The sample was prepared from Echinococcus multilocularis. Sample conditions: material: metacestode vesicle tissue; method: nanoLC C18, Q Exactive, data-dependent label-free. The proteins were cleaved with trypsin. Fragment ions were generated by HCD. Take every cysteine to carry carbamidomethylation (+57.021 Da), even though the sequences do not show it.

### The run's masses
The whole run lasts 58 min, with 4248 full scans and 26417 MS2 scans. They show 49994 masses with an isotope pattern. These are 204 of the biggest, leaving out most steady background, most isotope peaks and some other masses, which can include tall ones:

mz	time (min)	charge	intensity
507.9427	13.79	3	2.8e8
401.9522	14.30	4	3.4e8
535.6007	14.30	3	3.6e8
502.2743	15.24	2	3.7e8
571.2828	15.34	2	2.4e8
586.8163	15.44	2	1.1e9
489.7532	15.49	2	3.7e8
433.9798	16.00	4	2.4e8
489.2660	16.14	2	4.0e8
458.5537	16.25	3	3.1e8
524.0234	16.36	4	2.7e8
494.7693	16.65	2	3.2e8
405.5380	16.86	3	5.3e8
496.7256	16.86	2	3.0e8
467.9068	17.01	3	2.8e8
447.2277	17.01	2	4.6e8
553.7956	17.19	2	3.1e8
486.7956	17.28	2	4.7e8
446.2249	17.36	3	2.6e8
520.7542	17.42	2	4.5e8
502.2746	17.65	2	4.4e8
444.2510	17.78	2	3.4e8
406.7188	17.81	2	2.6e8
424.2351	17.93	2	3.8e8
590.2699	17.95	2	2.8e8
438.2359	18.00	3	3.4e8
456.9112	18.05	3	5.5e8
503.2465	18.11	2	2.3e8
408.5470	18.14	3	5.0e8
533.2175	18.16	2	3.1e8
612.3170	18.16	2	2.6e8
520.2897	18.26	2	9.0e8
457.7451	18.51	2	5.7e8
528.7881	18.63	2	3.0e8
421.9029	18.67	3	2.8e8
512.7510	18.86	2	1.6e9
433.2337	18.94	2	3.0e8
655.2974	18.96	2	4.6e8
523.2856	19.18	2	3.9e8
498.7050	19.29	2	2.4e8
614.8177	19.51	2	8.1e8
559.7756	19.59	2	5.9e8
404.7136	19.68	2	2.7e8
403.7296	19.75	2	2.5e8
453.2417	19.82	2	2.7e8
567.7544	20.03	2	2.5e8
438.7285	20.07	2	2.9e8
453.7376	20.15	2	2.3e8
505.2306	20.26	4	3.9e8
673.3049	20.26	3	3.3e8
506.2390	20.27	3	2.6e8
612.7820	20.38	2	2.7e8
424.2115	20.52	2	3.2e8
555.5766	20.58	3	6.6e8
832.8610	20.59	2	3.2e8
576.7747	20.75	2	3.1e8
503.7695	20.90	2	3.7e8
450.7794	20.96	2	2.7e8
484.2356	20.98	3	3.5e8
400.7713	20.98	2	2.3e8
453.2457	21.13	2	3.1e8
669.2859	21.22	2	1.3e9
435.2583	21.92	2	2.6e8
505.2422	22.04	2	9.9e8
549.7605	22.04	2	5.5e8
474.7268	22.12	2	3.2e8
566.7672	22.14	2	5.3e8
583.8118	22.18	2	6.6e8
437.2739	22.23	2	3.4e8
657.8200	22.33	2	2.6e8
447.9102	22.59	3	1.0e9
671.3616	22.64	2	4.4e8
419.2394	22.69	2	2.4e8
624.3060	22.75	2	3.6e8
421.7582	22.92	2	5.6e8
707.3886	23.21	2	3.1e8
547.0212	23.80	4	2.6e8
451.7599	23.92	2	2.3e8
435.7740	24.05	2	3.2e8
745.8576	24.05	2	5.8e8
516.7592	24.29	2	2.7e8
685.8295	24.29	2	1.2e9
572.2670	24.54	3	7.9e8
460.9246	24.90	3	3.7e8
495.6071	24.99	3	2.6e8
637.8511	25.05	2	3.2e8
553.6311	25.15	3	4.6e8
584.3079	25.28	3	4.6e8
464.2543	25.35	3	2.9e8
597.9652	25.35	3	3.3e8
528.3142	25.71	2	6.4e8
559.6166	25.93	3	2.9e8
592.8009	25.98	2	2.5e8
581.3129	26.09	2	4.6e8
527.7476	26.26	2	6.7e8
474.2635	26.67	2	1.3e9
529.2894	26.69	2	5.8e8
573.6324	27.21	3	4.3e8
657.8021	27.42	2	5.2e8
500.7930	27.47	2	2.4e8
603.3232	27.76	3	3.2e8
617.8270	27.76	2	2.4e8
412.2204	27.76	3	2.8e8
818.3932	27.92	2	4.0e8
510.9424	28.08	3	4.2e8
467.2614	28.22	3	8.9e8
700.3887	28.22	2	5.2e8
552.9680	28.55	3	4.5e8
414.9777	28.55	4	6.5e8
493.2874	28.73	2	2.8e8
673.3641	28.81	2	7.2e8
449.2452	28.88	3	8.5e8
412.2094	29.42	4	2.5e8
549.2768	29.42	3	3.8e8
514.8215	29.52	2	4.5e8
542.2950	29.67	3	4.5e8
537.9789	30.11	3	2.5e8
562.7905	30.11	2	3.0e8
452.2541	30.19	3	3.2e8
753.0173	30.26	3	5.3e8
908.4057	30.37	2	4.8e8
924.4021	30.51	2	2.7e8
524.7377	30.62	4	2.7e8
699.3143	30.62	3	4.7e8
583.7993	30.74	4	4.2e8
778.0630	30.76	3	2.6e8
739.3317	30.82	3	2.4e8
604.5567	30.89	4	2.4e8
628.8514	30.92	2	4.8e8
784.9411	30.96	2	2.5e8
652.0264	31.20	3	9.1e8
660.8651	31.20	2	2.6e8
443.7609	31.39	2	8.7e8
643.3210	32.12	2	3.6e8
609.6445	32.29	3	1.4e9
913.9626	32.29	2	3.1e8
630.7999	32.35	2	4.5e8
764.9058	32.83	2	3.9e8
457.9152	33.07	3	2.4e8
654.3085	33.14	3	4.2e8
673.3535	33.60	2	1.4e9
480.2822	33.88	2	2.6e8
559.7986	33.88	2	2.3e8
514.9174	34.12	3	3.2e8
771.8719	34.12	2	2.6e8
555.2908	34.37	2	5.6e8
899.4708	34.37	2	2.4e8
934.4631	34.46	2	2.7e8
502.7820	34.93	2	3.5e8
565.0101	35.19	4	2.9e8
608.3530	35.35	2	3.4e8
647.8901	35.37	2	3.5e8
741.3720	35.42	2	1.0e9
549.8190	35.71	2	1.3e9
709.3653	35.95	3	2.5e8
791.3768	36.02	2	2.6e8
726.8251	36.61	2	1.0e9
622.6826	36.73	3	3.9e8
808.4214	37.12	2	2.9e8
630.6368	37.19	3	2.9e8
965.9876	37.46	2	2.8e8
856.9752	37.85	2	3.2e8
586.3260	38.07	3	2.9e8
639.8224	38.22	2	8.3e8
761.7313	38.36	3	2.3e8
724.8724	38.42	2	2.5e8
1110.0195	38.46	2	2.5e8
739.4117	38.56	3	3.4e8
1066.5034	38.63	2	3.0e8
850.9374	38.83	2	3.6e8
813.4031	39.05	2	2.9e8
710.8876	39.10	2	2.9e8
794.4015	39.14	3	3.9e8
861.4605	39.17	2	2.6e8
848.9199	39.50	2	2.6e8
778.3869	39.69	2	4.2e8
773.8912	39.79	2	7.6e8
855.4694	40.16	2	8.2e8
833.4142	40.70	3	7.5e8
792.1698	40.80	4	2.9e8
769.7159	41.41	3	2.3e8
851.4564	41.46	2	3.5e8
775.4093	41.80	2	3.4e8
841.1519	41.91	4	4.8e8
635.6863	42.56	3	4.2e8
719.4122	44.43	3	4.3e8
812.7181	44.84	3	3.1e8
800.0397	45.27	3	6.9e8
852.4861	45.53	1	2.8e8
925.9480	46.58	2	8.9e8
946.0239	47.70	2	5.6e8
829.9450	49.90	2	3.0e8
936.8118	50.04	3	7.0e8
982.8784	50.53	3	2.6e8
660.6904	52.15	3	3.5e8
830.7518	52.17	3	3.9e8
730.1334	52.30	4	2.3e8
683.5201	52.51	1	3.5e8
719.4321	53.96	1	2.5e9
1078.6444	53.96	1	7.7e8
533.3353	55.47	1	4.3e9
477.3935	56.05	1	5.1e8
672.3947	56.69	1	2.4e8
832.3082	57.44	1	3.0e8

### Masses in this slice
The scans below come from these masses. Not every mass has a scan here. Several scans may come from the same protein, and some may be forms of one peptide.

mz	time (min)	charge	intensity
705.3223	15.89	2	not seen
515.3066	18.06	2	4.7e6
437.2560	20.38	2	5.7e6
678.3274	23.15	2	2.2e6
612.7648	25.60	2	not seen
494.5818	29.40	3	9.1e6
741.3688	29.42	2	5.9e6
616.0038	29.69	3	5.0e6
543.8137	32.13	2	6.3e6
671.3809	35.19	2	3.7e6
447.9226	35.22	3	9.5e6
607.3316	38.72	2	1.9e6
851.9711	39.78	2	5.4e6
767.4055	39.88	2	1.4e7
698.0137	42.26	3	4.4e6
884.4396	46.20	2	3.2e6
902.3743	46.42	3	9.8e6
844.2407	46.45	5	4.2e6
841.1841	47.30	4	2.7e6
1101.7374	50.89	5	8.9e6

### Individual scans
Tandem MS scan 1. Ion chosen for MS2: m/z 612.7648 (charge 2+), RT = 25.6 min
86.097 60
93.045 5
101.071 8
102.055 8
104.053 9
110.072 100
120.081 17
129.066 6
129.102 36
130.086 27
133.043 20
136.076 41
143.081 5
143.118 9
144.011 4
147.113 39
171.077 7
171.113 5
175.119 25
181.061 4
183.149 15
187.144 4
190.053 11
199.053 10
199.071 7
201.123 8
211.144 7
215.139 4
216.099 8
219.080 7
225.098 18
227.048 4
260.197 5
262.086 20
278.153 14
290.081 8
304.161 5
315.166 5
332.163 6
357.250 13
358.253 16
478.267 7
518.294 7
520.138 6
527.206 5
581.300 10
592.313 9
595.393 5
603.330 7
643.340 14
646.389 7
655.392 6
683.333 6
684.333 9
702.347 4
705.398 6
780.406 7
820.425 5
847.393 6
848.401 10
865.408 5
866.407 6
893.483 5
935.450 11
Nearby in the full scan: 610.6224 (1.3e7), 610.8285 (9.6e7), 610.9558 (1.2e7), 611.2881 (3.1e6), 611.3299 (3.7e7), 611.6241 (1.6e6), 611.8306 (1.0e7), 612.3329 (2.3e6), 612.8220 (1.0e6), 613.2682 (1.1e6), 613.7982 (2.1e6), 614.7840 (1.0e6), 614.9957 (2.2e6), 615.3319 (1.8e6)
Marked peaks: 86.10 is Imm-L/I; 147.11 is y1; 129.10 is y1-18; 130.09 is y1-17; 262.09 is a2; 133.04 is a1; 278.15 is y2; 935.45 is y8; 592.31 is y5; 104.05 is Imm-M; 290.08 is b2; 102.06 is Imm-E; 478.27 is y4; 520.14 is b4; 705.40 is y6; 332.16 is SIM internal; 820.43 is y7; 315.17 is INS internal
Plausible peptides:
  CEDDINSIMK	0.99

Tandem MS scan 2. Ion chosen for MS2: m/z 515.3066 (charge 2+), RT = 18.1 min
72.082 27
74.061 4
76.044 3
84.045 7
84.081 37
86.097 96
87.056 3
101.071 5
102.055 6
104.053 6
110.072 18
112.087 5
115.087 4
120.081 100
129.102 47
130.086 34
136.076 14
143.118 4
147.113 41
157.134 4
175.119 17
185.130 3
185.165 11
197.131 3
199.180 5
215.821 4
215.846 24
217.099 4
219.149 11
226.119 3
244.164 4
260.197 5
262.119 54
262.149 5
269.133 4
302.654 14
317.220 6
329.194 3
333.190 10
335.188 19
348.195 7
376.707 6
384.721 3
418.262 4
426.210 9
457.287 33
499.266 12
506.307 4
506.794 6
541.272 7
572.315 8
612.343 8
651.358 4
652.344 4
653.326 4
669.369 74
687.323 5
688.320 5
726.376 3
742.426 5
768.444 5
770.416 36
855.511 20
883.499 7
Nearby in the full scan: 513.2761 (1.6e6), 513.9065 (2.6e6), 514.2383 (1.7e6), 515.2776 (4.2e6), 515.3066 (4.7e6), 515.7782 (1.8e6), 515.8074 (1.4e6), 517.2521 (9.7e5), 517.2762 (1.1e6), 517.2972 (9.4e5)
Marked peaks: 86.10 is Imm-L/I; 129.10 is y1-18; 147.11 is y1; 84.08 is Imm-K-17; 770.42 is b7; 130.09 is y1-17; 72.08 is Imm-V; 855.51 is a8; 499.27 is b4; 612.34 is b5; 348.20 is b6-18^2; 883.50 is b8; 84.05 is Imm-E-18; 102.06 is Imm-E; 506.79 is p-17^2; 376.71 is b7-18^2; 317.22 is y3; 742.43 is a7; 260.20 is y2; 112.09 is Imm-R-17; 418.26 is y4; 74.06 is Imm-T; 506.31 is p-18^2; 87.06 is Imm-N
Plausible peptides:
  RVNELTGIK	0.99
Likely also present: GGFVPDGRPK (2+, m/z 515.28): 244.16 is y2; 262.12 is b3; 457.29 is y4; 572.32 is y5; 669.37 is y6

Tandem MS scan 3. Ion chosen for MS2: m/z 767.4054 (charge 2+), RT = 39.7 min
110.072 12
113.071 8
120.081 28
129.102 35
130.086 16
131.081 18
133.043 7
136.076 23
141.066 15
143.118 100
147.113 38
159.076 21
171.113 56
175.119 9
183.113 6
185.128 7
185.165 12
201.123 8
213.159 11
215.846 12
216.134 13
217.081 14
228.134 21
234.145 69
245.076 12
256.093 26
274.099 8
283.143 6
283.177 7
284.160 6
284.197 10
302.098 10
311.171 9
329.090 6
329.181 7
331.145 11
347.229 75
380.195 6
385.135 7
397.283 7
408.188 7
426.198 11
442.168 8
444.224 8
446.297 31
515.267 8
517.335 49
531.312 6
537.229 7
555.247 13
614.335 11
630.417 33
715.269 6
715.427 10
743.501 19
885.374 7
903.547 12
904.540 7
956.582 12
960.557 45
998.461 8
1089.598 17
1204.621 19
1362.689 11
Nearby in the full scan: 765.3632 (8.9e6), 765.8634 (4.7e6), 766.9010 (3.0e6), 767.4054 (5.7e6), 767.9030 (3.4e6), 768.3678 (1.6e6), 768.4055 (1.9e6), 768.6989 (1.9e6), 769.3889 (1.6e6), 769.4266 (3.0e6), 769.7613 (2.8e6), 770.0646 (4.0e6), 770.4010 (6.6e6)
Marked peaks: no assignments
Plausible peptides: none found

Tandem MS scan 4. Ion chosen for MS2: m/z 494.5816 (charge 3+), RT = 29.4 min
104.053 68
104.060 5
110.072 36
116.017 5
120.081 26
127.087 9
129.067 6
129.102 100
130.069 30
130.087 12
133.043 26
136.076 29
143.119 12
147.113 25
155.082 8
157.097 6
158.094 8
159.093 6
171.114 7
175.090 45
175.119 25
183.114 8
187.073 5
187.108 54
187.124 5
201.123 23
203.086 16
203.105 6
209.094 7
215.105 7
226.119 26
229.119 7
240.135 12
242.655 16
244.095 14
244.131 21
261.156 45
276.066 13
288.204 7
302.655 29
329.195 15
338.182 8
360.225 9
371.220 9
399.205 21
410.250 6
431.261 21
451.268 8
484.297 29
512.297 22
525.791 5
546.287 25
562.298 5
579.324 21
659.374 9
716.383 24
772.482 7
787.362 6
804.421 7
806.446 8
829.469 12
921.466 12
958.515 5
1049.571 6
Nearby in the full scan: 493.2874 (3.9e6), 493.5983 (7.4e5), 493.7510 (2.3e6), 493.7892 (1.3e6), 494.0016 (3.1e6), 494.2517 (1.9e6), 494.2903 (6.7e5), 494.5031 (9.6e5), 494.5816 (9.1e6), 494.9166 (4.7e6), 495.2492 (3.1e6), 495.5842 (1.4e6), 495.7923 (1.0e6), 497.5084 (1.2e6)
Marked peaks: 129.10 is y1-18; 104.05 is Imm-M; 175.09 is a2; 261.16 is y2; 120.08 is Imm-F; 147.11 is y1; 546.29 is y5; 431.26 is y4; 244.13 is y2-17; 203.09 is b2; 130.09 is y1-17; 921.47 is y8; 360.23 is y3; 659.37 is y6; 806.45 is y7; 1049.57 is y9
Plausible peptides:
  MATEKDFLDAVNK	0.99

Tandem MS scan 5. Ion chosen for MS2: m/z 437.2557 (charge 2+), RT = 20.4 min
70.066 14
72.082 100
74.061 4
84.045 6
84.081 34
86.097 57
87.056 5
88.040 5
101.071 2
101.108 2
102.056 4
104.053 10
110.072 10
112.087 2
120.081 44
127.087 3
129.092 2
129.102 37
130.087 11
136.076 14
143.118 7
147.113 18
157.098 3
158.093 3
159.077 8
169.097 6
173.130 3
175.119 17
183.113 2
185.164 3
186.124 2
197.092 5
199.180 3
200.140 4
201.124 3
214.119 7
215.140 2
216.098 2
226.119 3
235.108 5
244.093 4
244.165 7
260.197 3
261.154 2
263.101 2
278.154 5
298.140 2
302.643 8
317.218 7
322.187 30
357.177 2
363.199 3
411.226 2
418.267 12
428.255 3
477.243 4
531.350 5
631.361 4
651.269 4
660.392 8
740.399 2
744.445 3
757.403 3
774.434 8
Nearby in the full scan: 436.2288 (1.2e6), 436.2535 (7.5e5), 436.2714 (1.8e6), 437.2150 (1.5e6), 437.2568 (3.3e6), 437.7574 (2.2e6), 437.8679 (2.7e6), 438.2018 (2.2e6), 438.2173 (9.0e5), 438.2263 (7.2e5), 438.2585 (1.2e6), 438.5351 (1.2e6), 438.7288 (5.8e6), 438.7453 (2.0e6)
Against scan 2, this peptide measures about 156.10 Da lighter. The peaks in common include scan 2's y1, y2, y3 and y4.
Marked peaks: 72.08 is Imm-V; 86.10 is Imm-L/I; 129.10 is y1-18; 84.08 is Imm-K-17; 322.19 is y6-17^2; 147.11 is y1; 418.27 is y4; 130.09 is y1-17; 660.39 is y6; 159.08 is TG internal; 774.43 is y7; 214.12 is b2; 317.22 is y3; 84.05 is Imm-E-18; 87.06 is Imm-N; 197.09 is b2-17; 531.35 is y5; 74.06 is Imm-T; 102.06 is Imm-E; 244.09 is NE internal; 757.40 is y7-17; 260.20 is y2; 428.26 is p-18^2; 201.12 is y4-17^2; 357.18 is NEL internal; 101.11 is Imm-K; 215.14 is LT internal; 216.10 is NE-28 internal; 186.12 is a2
Plausible peptides:
  VNELTGIK	0.99

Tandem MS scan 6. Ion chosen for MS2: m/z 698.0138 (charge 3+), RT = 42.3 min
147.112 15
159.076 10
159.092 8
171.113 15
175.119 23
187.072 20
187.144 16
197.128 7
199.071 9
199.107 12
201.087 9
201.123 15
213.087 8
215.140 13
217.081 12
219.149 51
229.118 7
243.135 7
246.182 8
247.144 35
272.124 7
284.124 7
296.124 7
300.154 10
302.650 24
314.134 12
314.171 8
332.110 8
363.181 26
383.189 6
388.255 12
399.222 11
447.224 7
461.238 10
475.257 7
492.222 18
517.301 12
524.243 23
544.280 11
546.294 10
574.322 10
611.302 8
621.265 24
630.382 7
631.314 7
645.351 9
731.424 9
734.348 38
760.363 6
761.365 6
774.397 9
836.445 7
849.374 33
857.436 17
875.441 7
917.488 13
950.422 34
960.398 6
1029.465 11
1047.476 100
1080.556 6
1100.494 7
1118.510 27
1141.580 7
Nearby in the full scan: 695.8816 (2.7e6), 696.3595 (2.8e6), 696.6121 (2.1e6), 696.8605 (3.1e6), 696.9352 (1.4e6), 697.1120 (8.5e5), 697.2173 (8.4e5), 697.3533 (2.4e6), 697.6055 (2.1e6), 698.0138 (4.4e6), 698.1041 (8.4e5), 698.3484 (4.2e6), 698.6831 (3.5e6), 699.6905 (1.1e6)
Marked peaks: 1047.48 is y9; 219.15 is a2; 734.35 is y6; 247.14 is b2; 950.42 is y8; 849.37 is y7; 1118.51 is y10; 363.18 is y3; 621.27 is y5; 175.12 is y1; 524.24 is y9^2; 187.07 is EG internal; 492.22 is y4; 857.44 is b8-18; 201.12 is TV internal; 171.11 is VA internal; 215.14 is IE-28 internal; 314.13 is PTD internal; 199.11 is PT internal; 217.08 is TD internal; 1029.47 is y9-18; 399.22 is VDLA internal; 159.08 is EG-28 internal; 300.15 is DLA internal; 461.24 is b4; 574.32 is b5; 774.40 is b7; 199.07 is TD-18 internal; 201.09 is AE internal; 314.17 is VVD internal; 243.14 is IE internal; 296.12 is PTD-18 internal; 875.44 is b8; 1100.49 is y10-18; 229.12 is DL internal
Plausible peptides:
  FVVDLAETVAPTDIEEGMR	0.99

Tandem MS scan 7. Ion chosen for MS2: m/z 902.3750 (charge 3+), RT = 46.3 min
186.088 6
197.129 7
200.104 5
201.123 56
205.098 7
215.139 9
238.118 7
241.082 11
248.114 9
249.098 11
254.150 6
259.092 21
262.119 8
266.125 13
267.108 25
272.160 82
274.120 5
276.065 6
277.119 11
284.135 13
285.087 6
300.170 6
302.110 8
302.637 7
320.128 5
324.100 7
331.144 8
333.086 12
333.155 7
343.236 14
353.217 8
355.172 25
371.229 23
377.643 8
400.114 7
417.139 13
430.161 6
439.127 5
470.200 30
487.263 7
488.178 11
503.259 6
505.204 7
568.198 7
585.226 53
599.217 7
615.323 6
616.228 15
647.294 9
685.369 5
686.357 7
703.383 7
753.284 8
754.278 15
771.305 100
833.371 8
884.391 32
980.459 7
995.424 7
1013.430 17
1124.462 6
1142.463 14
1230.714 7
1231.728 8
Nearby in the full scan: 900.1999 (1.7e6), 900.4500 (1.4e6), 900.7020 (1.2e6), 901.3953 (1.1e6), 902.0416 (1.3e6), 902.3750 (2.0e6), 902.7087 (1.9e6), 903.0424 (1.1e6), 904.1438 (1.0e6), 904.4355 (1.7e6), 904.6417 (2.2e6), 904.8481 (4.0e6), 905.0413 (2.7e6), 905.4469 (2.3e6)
Marked peaks: no assignments
Plausible peptides: not identified

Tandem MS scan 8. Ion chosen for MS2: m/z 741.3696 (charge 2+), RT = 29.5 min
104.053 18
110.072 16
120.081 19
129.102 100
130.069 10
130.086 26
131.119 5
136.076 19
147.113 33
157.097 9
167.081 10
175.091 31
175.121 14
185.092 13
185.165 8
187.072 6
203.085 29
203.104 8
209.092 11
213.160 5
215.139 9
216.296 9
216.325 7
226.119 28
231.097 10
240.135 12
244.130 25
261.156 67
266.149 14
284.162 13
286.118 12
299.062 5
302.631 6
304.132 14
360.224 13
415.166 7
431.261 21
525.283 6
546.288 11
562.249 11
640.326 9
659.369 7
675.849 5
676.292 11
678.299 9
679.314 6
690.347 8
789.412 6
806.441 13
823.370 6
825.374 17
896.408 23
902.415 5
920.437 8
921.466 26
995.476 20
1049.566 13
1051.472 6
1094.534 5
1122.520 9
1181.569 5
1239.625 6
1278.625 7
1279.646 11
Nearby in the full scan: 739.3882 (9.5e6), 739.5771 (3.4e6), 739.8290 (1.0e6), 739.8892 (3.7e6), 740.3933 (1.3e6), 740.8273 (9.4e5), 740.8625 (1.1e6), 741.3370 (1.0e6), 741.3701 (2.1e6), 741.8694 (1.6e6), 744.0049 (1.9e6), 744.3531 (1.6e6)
Same neutral mass as scan 4, at another charge and at about the same time. Shared peaks include scan 4's y2, y3, y4, y5, y6, y7, y8 and y9.
Marked peaks: 129.10 is y1-18; 261.16 is y2; 147.11 is y1; 175.09 is a2; 203.09 is b2; 921.47 is y8; 130.09 is y1-17; 244.13 is y2-17; 431.26 is y4; 120.08 is Imm-F; 104.05 is Imm-M; 304.13 is b3; 806.44 is y7; 1049.57 is y9; 360.22 is y3; 286.12 is b3-18; 546.29 is y5; 1279.65 is y11; 676.29 is b6; 231.10 is TE internal; 1122.52 is b10; 640.33 is y11^2; 203.10 is TE-28 internal; 415.17 is b4-18; 659.37 is y6; 789.41 is y7-17; 823.37 is b7; 1051.47 is b9; 187.07 is DA internal; 525.28 is y9^2; 675.85 is y12^2
Plausible peptides:
  MATEKDFLDAVNK	0.99

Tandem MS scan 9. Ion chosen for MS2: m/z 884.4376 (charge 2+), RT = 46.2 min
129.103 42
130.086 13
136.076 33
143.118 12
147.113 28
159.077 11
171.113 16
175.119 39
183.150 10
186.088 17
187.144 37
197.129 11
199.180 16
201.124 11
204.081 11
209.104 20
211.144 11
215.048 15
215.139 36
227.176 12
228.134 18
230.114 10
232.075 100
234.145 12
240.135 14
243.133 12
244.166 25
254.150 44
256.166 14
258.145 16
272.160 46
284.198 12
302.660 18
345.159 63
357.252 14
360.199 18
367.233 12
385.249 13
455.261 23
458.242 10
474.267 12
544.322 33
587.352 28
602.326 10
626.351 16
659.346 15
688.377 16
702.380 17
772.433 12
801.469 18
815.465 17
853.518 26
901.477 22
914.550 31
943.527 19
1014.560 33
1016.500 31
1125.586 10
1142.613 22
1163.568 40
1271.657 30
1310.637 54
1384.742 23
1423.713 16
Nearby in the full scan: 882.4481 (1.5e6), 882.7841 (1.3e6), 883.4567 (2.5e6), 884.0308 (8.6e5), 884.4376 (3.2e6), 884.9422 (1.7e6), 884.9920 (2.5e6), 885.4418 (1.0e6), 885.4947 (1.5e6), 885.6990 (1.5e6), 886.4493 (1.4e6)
Marked peaks: 232.08 is b2; 345.16 is b3; 1310.64 is y12; 1163.57 is y11; 175.12 is y1; 544.32 is y6; 1016.50 is y10; 901.48 is y9; 228.13 is IGG internal; 360.20 is y4; 186.09 is GGA internal; 1423.71 is y13; 659.35 is y7; 772.43 is y8; 204.08 is a2; 458.24 is b4
Plausible peptides:
  ACIIFFDEIDAIGGAR	0.99
Likely also present: TLGLLEQAQIDLGLER (2+, m/z 885.00): 215.14 is b2; 272.16 is b3; 474.27 is y4; 587.35 is y5; 702.38 is y6; 815.47 is y7; 943.53 is y8; 1014.56 is y9; 1142.61 is y10; 1271.66 is y11; 1384.74 is y12

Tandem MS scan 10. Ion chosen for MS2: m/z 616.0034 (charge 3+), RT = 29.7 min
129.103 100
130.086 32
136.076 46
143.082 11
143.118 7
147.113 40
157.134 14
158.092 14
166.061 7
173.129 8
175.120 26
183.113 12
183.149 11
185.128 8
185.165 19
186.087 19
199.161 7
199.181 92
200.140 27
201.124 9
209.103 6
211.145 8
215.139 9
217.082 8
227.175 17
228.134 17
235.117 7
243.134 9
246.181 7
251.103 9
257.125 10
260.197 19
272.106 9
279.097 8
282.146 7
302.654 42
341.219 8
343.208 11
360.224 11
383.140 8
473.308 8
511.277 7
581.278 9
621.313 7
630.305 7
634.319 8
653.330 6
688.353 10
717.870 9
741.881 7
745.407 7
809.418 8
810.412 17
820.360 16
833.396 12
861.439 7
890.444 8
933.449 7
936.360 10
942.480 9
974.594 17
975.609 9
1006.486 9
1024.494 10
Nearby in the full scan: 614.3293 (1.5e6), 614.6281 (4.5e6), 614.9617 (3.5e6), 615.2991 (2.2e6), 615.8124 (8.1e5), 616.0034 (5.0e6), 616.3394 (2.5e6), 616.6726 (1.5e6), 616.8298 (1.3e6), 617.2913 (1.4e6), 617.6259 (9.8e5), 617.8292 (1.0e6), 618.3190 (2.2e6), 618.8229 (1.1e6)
Marked peaks: 129.10 is y1-18; 199.18 is a2; 136.08 is Imm-Y; 147.11 is y1; 130.09 is y1-17; 227.18 is b2; 974.59 is y8; 810.41 is y14^2; 360.22 is y3; 717.87 is y12^2; 341.22 is b3; 473.31 is y4; 246.18 is y2
Plausible peptides:
  IINADSEEPKYIINVK	0.99

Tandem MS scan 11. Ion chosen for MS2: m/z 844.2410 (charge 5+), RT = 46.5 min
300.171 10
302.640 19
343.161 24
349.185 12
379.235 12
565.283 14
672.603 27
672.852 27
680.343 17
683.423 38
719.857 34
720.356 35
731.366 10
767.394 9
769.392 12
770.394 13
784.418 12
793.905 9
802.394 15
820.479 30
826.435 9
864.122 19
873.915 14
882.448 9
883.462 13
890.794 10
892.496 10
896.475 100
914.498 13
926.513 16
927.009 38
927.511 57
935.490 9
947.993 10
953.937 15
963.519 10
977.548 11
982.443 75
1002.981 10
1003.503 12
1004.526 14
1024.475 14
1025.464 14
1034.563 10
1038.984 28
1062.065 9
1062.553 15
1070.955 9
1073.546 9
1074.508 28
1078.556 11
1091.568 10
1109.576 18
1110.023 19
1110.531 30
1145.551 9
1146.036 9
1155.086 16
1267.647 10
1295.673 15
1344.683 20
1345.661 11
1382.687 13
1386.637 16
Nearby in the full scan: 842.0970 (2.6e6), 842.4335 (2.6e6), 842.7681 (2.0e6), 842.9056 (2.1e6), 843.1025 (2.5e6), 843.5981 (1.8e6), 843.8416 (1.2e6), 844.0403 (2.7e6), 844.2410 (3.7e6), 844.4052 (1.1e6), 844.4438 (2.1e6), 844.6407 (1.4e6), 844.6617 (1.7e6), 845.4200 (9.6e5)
Marked peaks: 896.48 is y24^3; 683.42 is y6; 820.48 is y7; 343.16 is b3; 1344.68 is b13; 864.12 is y23^3; 1109.58 is y10; 680.34 is PPALWD internal; 1155.09 is y20^2; 1295.67 is y23^2; 1004.53 is y18^2; 770.39 is y20^3; 1382.69 is y12; 379.24 is LAPP internal; 947.99 is y17^2; 1091.57 is y10-18; 1062.07 is y19^2; 935.49 is y8
Plausible peptides:
  VNELTGIKESDTGLAPPALWDLVADKVCLSSDHPLQVAR as its M+2 isotope	0.90

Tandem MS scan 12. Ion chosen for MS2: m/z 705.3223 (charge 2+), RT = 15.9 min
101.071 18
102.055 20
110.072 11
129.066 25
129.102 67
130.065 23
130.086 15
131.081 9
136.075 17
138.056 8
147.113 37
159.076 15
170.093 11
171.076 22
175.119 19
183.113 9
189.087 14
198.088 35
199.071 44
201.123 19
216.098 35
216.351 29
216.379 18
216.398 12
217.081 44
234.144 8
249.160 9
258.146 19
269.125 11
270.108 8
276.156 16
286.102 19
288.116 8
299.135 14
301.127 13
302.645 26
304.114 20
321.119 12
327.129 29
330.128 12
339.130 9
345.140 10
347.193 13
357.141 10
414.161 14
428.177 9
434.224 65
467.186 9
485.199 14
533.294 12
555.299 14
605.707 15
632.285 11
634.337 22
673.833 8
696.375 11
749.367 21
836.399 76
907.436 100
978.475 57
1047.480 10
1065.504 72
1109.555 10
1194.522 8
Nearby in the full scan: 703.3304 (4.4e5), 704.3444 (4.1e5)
Marked peaks: 907.44 is y9; 836.40 is y8; 1065.50 is y11; 129.10 is y1-18; 434.22 is y4; 978.48 is y10; 217.08 is SE internal; 199.07 is SE-18 internal; 147.11 is y1; 198.09 is b3-18; 216.10 is b3; 327.13 is b4-18; 129.07 is b2; 634.34 is y6; 749.37 is y7; 304.11 is SES internal; 102.06 is Imm-E; 201.12 is TV internal; 286.10 is SES-18 internal; 258.15 is y2-18; 101.07 is a2; 276.16 is y2; 130.09 is y1-17; 159.08 is AS internal; 189.09 is SE-28 internal; 414.16 is b5-18; 485.20 is b6-18; 347.19 is y3; 533.29 is y5; 632.29 is y13-18^2; 345.14 is b4; 131.08 is AS-28 internal; 183.11 is TV-18 internal
Plausible peptides:
  GASESAASDTVSAEK	0.99

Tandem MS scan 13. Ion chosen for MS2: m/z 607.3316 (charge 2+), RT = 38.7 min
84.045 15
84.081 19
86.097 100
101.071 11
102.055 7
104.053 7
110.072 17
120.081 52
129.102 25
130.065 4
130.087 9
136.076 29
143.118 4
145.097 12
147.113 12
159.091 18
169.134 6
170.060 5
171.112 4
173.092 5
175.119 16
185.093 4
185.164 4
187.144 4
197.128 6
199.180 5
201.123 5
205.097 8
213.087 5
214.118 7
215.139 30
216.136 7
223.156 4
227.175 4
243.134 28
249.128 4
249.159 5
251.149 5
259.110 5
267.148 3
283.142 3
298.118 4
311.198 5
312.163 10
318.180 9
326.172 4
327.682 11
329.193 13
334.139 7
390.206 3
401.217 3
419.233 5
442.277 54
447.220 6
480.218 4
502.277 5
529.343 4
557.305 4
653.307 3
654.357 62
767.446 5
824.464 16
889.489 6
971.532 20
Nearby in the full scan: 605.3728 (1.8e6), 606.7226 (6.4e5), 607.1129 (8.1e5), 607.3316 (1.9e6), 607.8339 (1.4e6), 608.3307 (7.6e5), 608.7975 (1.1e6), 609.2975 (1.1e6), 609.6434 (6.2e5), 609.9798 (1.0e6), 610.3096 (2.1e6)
Marked peaks: 86.10 is Imm-L/I; 654.36 is y6; 442.28 is y4; 120.08 is Imm-F; 215.14 is a2; 243.13 is b2; 971.53 is y9; 824.46 is y8; 175.12 is y1; 84.05 is Imm-E-18; 329.19 is y3; 327.68 is y6^2; 312.16 is y3-17; 318.18 is FGL internal; 205.10 is FG internal; 334.14 is EFG internal; 102.06 is Imm-E; 447.22 is b4; 213.09 is PD internal; 767.45 is y7; 557.31 is y5; 185.09 is PD-28 internal; 326.17 is LPD internal; 171.11 is GL internal; 143.12 is GL-28 internal; 390.21 is b3
Plausible peptides:
  IEFGLPDLPGR	0.99

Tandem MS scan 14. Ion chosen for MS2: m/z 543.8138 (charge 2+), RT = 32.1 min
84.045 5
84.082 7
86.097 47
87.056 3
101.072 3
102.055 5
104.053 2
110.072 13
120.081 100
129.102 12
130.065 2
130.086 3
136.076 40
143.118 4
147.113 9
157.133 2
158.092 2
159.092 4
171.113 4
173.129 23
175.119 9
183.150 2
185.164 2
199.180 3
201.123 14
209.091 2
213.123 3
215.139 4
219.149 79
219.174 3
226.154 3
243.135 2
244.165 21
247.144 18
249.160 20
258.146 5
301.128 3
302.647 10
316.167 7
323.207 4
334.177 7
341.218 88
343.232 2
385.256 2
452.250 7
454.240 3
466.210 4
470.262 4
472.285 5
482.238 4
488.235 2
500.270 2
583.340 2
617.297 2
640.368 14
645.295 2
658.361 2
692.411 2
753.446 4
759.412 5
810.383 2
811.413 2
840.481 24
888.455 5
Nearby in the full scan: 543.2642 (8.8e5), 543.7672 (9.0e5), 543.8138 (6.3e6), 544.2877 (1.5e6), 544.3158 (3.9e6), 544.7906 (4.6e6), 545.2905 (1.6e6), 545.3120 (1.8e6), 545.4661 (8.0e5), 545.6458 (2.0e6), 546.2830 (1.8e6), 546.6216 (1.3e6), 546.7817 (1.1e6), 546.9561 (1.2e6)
Marked peaks: 120.08 is Imm-F; 341.22 is y3; 219.15 is a2; 86.10 is Imm-L/I; 840.48 is y8; 173.13 is SL-28 internal; 244.17 is y2; 247.14 is b2; 201.12 is SL internal; 640.37 is y6; 129.10 is y1-18; 147.11 is y1; 316.17 is b3-18; 84.08 is Imm-K-17; 452.25 is y4-18; 334.18 is b3; 258.15 is SLG internal; 84.05 is Imm-E-18; 102.06 is Imm-E; 753.45 is y7; 323.21 is y3-18; 470.26 is y4; 171.11 is LG internal; 215.14 is IE-28 internal; 143.12 is LG-28 internal; 130.09 is y1-17; 226.15 is y2-18; 243.14 is IE internal; 583.34 is y5
Plausible peptides:
  FVSLGIEPPK	0.99

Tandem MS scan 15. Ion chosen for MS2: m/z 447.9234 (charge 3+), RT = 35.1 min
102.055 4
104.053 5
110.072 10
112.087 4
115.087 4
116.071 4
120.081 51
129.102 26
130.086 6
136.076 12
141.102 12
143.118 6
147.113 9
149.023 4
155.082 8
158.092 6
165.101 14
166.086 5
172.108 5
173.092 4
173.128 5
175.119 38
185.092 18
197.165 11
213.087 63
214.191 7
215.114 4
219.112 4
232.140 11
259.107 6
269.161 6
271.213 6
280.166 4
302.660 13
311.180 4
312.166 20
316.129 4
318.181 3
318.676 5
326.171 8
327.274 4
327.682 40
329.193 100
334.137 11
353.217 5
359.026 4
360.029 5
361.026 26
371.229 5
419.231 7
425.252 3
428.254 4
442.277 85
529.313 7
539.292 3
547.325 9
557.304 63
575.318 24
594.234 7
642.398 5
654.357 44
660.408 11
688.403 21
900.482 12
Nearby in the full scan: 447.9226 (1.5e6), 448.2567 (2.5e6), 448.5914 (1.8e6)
Against scan 13, the neutral mass is about 128.10 Da heavier. The peaks in common include that scan's y1, y3, y4, y5, y6 and y6^2. Moved by the same mass: scan 13's b2 to 371.23 (b3 here), b4 to 575.32 (b5 here).
Marked peaks: 329.19 is y3; 442.28 is y4; 213.09 is PD internal; 557.30 is y5; 120.08 is Imm-F; 654.36 is y6; 327.68 is y6^2; 175.12 is y1; 575.32 is b5; 688.40 is b6; 312.17 is y3-17; 185.09 is PD-28 internal; 165.10 is y3^2; 900.48 is b8; 660.41 is a6; 232.14 is y2; 334.14 is EFG internal; 547.33 is a5; 326.17 is LPD internal; 155.08 is PG internal; 214.19 is a2; 158.09 is y1-17; 353.22 is b3-18; 371.23 is b3; 318.68 is y6-18^2; 112.09 is Imm-R-17; 316.13 is EFG-18 internal; 102.06 is Imm-E; 215.11 is y2-17; 311.18 is y3-18; 539.29 is y5-18; 425.25 is y4-17; 318.18 is FGL internal
Plausible peptides:
  KIEFGLPDLPGR	0.99

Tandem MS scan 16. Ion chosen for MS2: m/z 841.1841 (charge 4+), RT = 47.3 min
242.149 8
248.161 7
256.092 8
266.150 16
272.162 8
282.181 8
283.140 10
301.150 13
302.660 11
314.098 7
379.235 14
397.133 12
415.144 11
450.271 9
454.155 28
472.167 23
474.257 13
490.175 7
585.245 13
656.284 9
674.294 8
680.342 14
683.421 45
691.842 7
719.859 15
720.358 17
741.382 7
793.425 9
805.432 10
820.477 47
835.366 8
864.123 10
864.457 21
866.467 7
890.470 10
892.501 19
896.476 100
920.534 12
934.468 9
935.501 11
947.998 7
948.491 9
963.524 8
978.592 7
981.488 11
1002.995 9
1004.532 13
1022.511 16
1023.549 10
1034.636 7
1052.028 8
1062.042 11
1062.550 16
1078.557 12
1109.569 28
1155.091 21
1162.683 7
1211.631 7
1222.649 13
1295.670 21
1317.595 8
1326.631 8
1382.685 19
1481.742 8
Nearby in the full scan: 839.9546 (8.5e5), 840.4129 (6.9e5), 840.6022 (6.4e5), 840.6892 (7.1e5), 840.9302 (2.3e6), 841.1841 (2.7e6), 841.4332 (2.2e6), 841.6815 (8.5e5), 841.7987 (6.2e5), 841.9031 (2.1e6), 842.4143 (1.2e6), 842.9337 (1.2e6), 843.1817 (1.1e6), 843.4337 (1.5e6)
Marked peaks: 896.48 is y24^3; 820.48 is y7; 683.42 is y6; 1109.57 is y10; 472.17 is b5-18; 1155.09 is y20^2; 1295.67 is y23^2; 864.46 is y23^3 iso1; 1382.69 is y12; 1062.55 is y19^2 iso1; 266.15 is APP internal; 680.34 is PPALWD internal; 379.24 is LAPP internal; 585.25 is b6-18; 1004.53 is y18^2; 1222.65 is y11; 1062.04 is y19^2; 981.49 is b19-17^2; 935.50 is y8; 415.14 is b4-18; 864.12 is y23^3; 805.43 is y14^2; 656.28 is b7-18; 948.49 is y17^2 iso1; 272.16 is TGL internal; 1481.74 is y13; 242.15 is LQ internal; 674.29 is b7; 282.18 is LAP internal; 741.38 is y13^2; 314.10 is b3-18; 1211.63 is y21^2; 691.84 is y12^2; 490.18 is b5; 948.00 is y17^2
Plausible peptides:
  ESDTGLAPPALWDLVADKVCLSSDHPLQVAR as its M+1 isotope	0.90

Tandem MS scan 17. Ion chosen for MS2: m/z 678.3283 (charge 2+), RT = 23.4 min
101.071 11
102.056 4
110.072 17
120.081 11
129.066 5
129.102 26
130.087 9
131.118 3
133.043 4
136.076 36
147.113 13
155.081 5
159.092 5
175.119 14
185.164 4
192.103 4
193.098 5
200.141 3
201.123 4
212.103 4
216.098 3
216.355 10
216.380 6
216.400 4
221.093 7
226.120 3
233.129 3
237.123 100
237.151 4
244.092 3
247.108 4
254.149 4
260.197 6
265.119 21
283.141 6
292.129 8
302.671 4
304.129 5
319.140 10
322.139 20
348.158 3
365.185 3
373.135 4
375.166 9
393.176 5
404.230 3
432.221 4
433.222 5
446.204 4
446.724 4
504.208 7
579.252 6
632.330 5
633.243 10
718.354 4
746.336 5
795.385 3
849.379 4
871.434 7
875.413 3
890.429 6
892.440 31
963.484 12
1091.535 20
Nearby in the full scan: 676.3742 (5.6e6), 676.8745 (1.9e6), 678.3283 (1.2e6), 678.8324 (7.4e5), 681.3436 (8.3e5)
Marked peaks: 237.12 is a2; 136.08 is Imm-Y; 892.44 is y7; 129.10 is y1-18; 265.12 is b2; 322.14 is b3; 1091.54 is y10; 147.11 is y1; 963.48 is y8; 101.07 is GA-28 internal; 375.17 is b4-18; 130.09 is y1-17; 292.13 is YGA internal; 221.09 is YG internal; 504.21 is PYNE internal; 260.20 is y2; 129.07 is GA internal; 632.33 is y5; 193.10 is YG-28 internal; 393.18 is b4; 304.13 is b3-18; 746.34 is PYNEEI internal; 446.72 is y7^2; 102.06 is Imm-E; 446.20 is b5-18; 247.11 is b2-18; 373.14 is NEE internal; 795.39 is y6; 244.09 is NE internal; 216.10 is NE-28 internal; 875.41 is y7-17
Plausible peptides:
  TYGAAPYNEEIK	0.99

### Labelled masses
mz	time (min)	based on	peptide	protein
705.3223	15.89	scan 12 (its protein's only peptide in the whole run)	GASESAASDTVSAEK	U3 small nucleolar RNA associated protein 18 (A0A068Y8E4) (rests on one peptide)
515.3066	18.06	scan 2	RVNELTGIK	26S proteasome regulatory subunit 7 (A0A087VYW8)
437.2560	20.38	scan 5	VNELTGIK	26S proteasome regulatory subunit 7 (A0A087VYW8)
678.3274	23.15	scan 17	TYGAAPYNEEIK	26S proteasome regulatory subunit 7 (A0A087VYW8)
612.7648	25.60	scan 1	CEDDINSIMK	26S proteasome regulatory subunit 7 (A0A087VYW8)
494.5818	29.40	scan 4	MATEKDFLDAVNK	26S proteasome regulatory subunit 7 (A0A087VYW8)
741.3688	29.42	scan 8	MATEKDFLDAVNK	26S proteasome regulatory subunit 7 (A0A087VYW8)
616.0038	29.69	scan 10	IINADSEEPKYIINVK	26S proteasome regulatory subunit 7 (A0A087VYW8)
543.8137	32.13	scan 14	FVSLGIEPPK	26S proteasome regulatory subunit 7 (A0A087VYW8)
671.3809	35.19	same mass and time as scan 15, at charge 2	KIEFGLPDLPGR	26S proteasome regulatory subunit 7 (A0A087VYW8)
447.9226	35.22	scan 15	KIEFGLPDLPGR	26S proteasome regulatory subunit 7 (A0A087VYW8)
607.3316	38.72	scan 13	IEFGLPDLPGR	26S proteasome regulatory subunit 7 (A0A087VYW8)
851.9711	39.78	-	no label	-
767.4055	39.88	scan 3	no label	-
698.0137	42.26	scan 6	FVVDLAETVAPTDIEEGMR	26S proteasome regulatory subunit 7 (A0A087VYW8)
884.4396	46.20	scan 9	ACIIFFDEIDAIGGAR	26S proteasome regulatory subunit 7 (A0A087VYW8)
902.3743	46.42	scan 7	no label	-
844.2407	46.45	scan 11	VNELTGIKESDTGLAPPALWDLVADKVCLSSDHPLQVAR as its M+2 isotope	26S proteasome regulatory subunit 7 (A0A087VYW8)
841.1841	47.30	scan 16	ESDTGLAPPALWDLVADKVCLSSDHPLQVAR as its M+1 isotope	26S proteasome regulatory subunit 7 (A0A087VYW8)
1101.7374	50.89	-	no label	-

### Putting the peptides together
- Scans 1, 2, 4, 5, 6, 8, 9, 10, 11, 13, 14, 15, 16 and 17: 13 peptides of 26S proteasome regulatory subunit 7 (EmuJ_000119000, A0A087VYW8). These scans cover residues 34-45, 47-96, 100-115, 120-138, 200-209, 268-283, 339-350 and 402-414 of its 432 residues.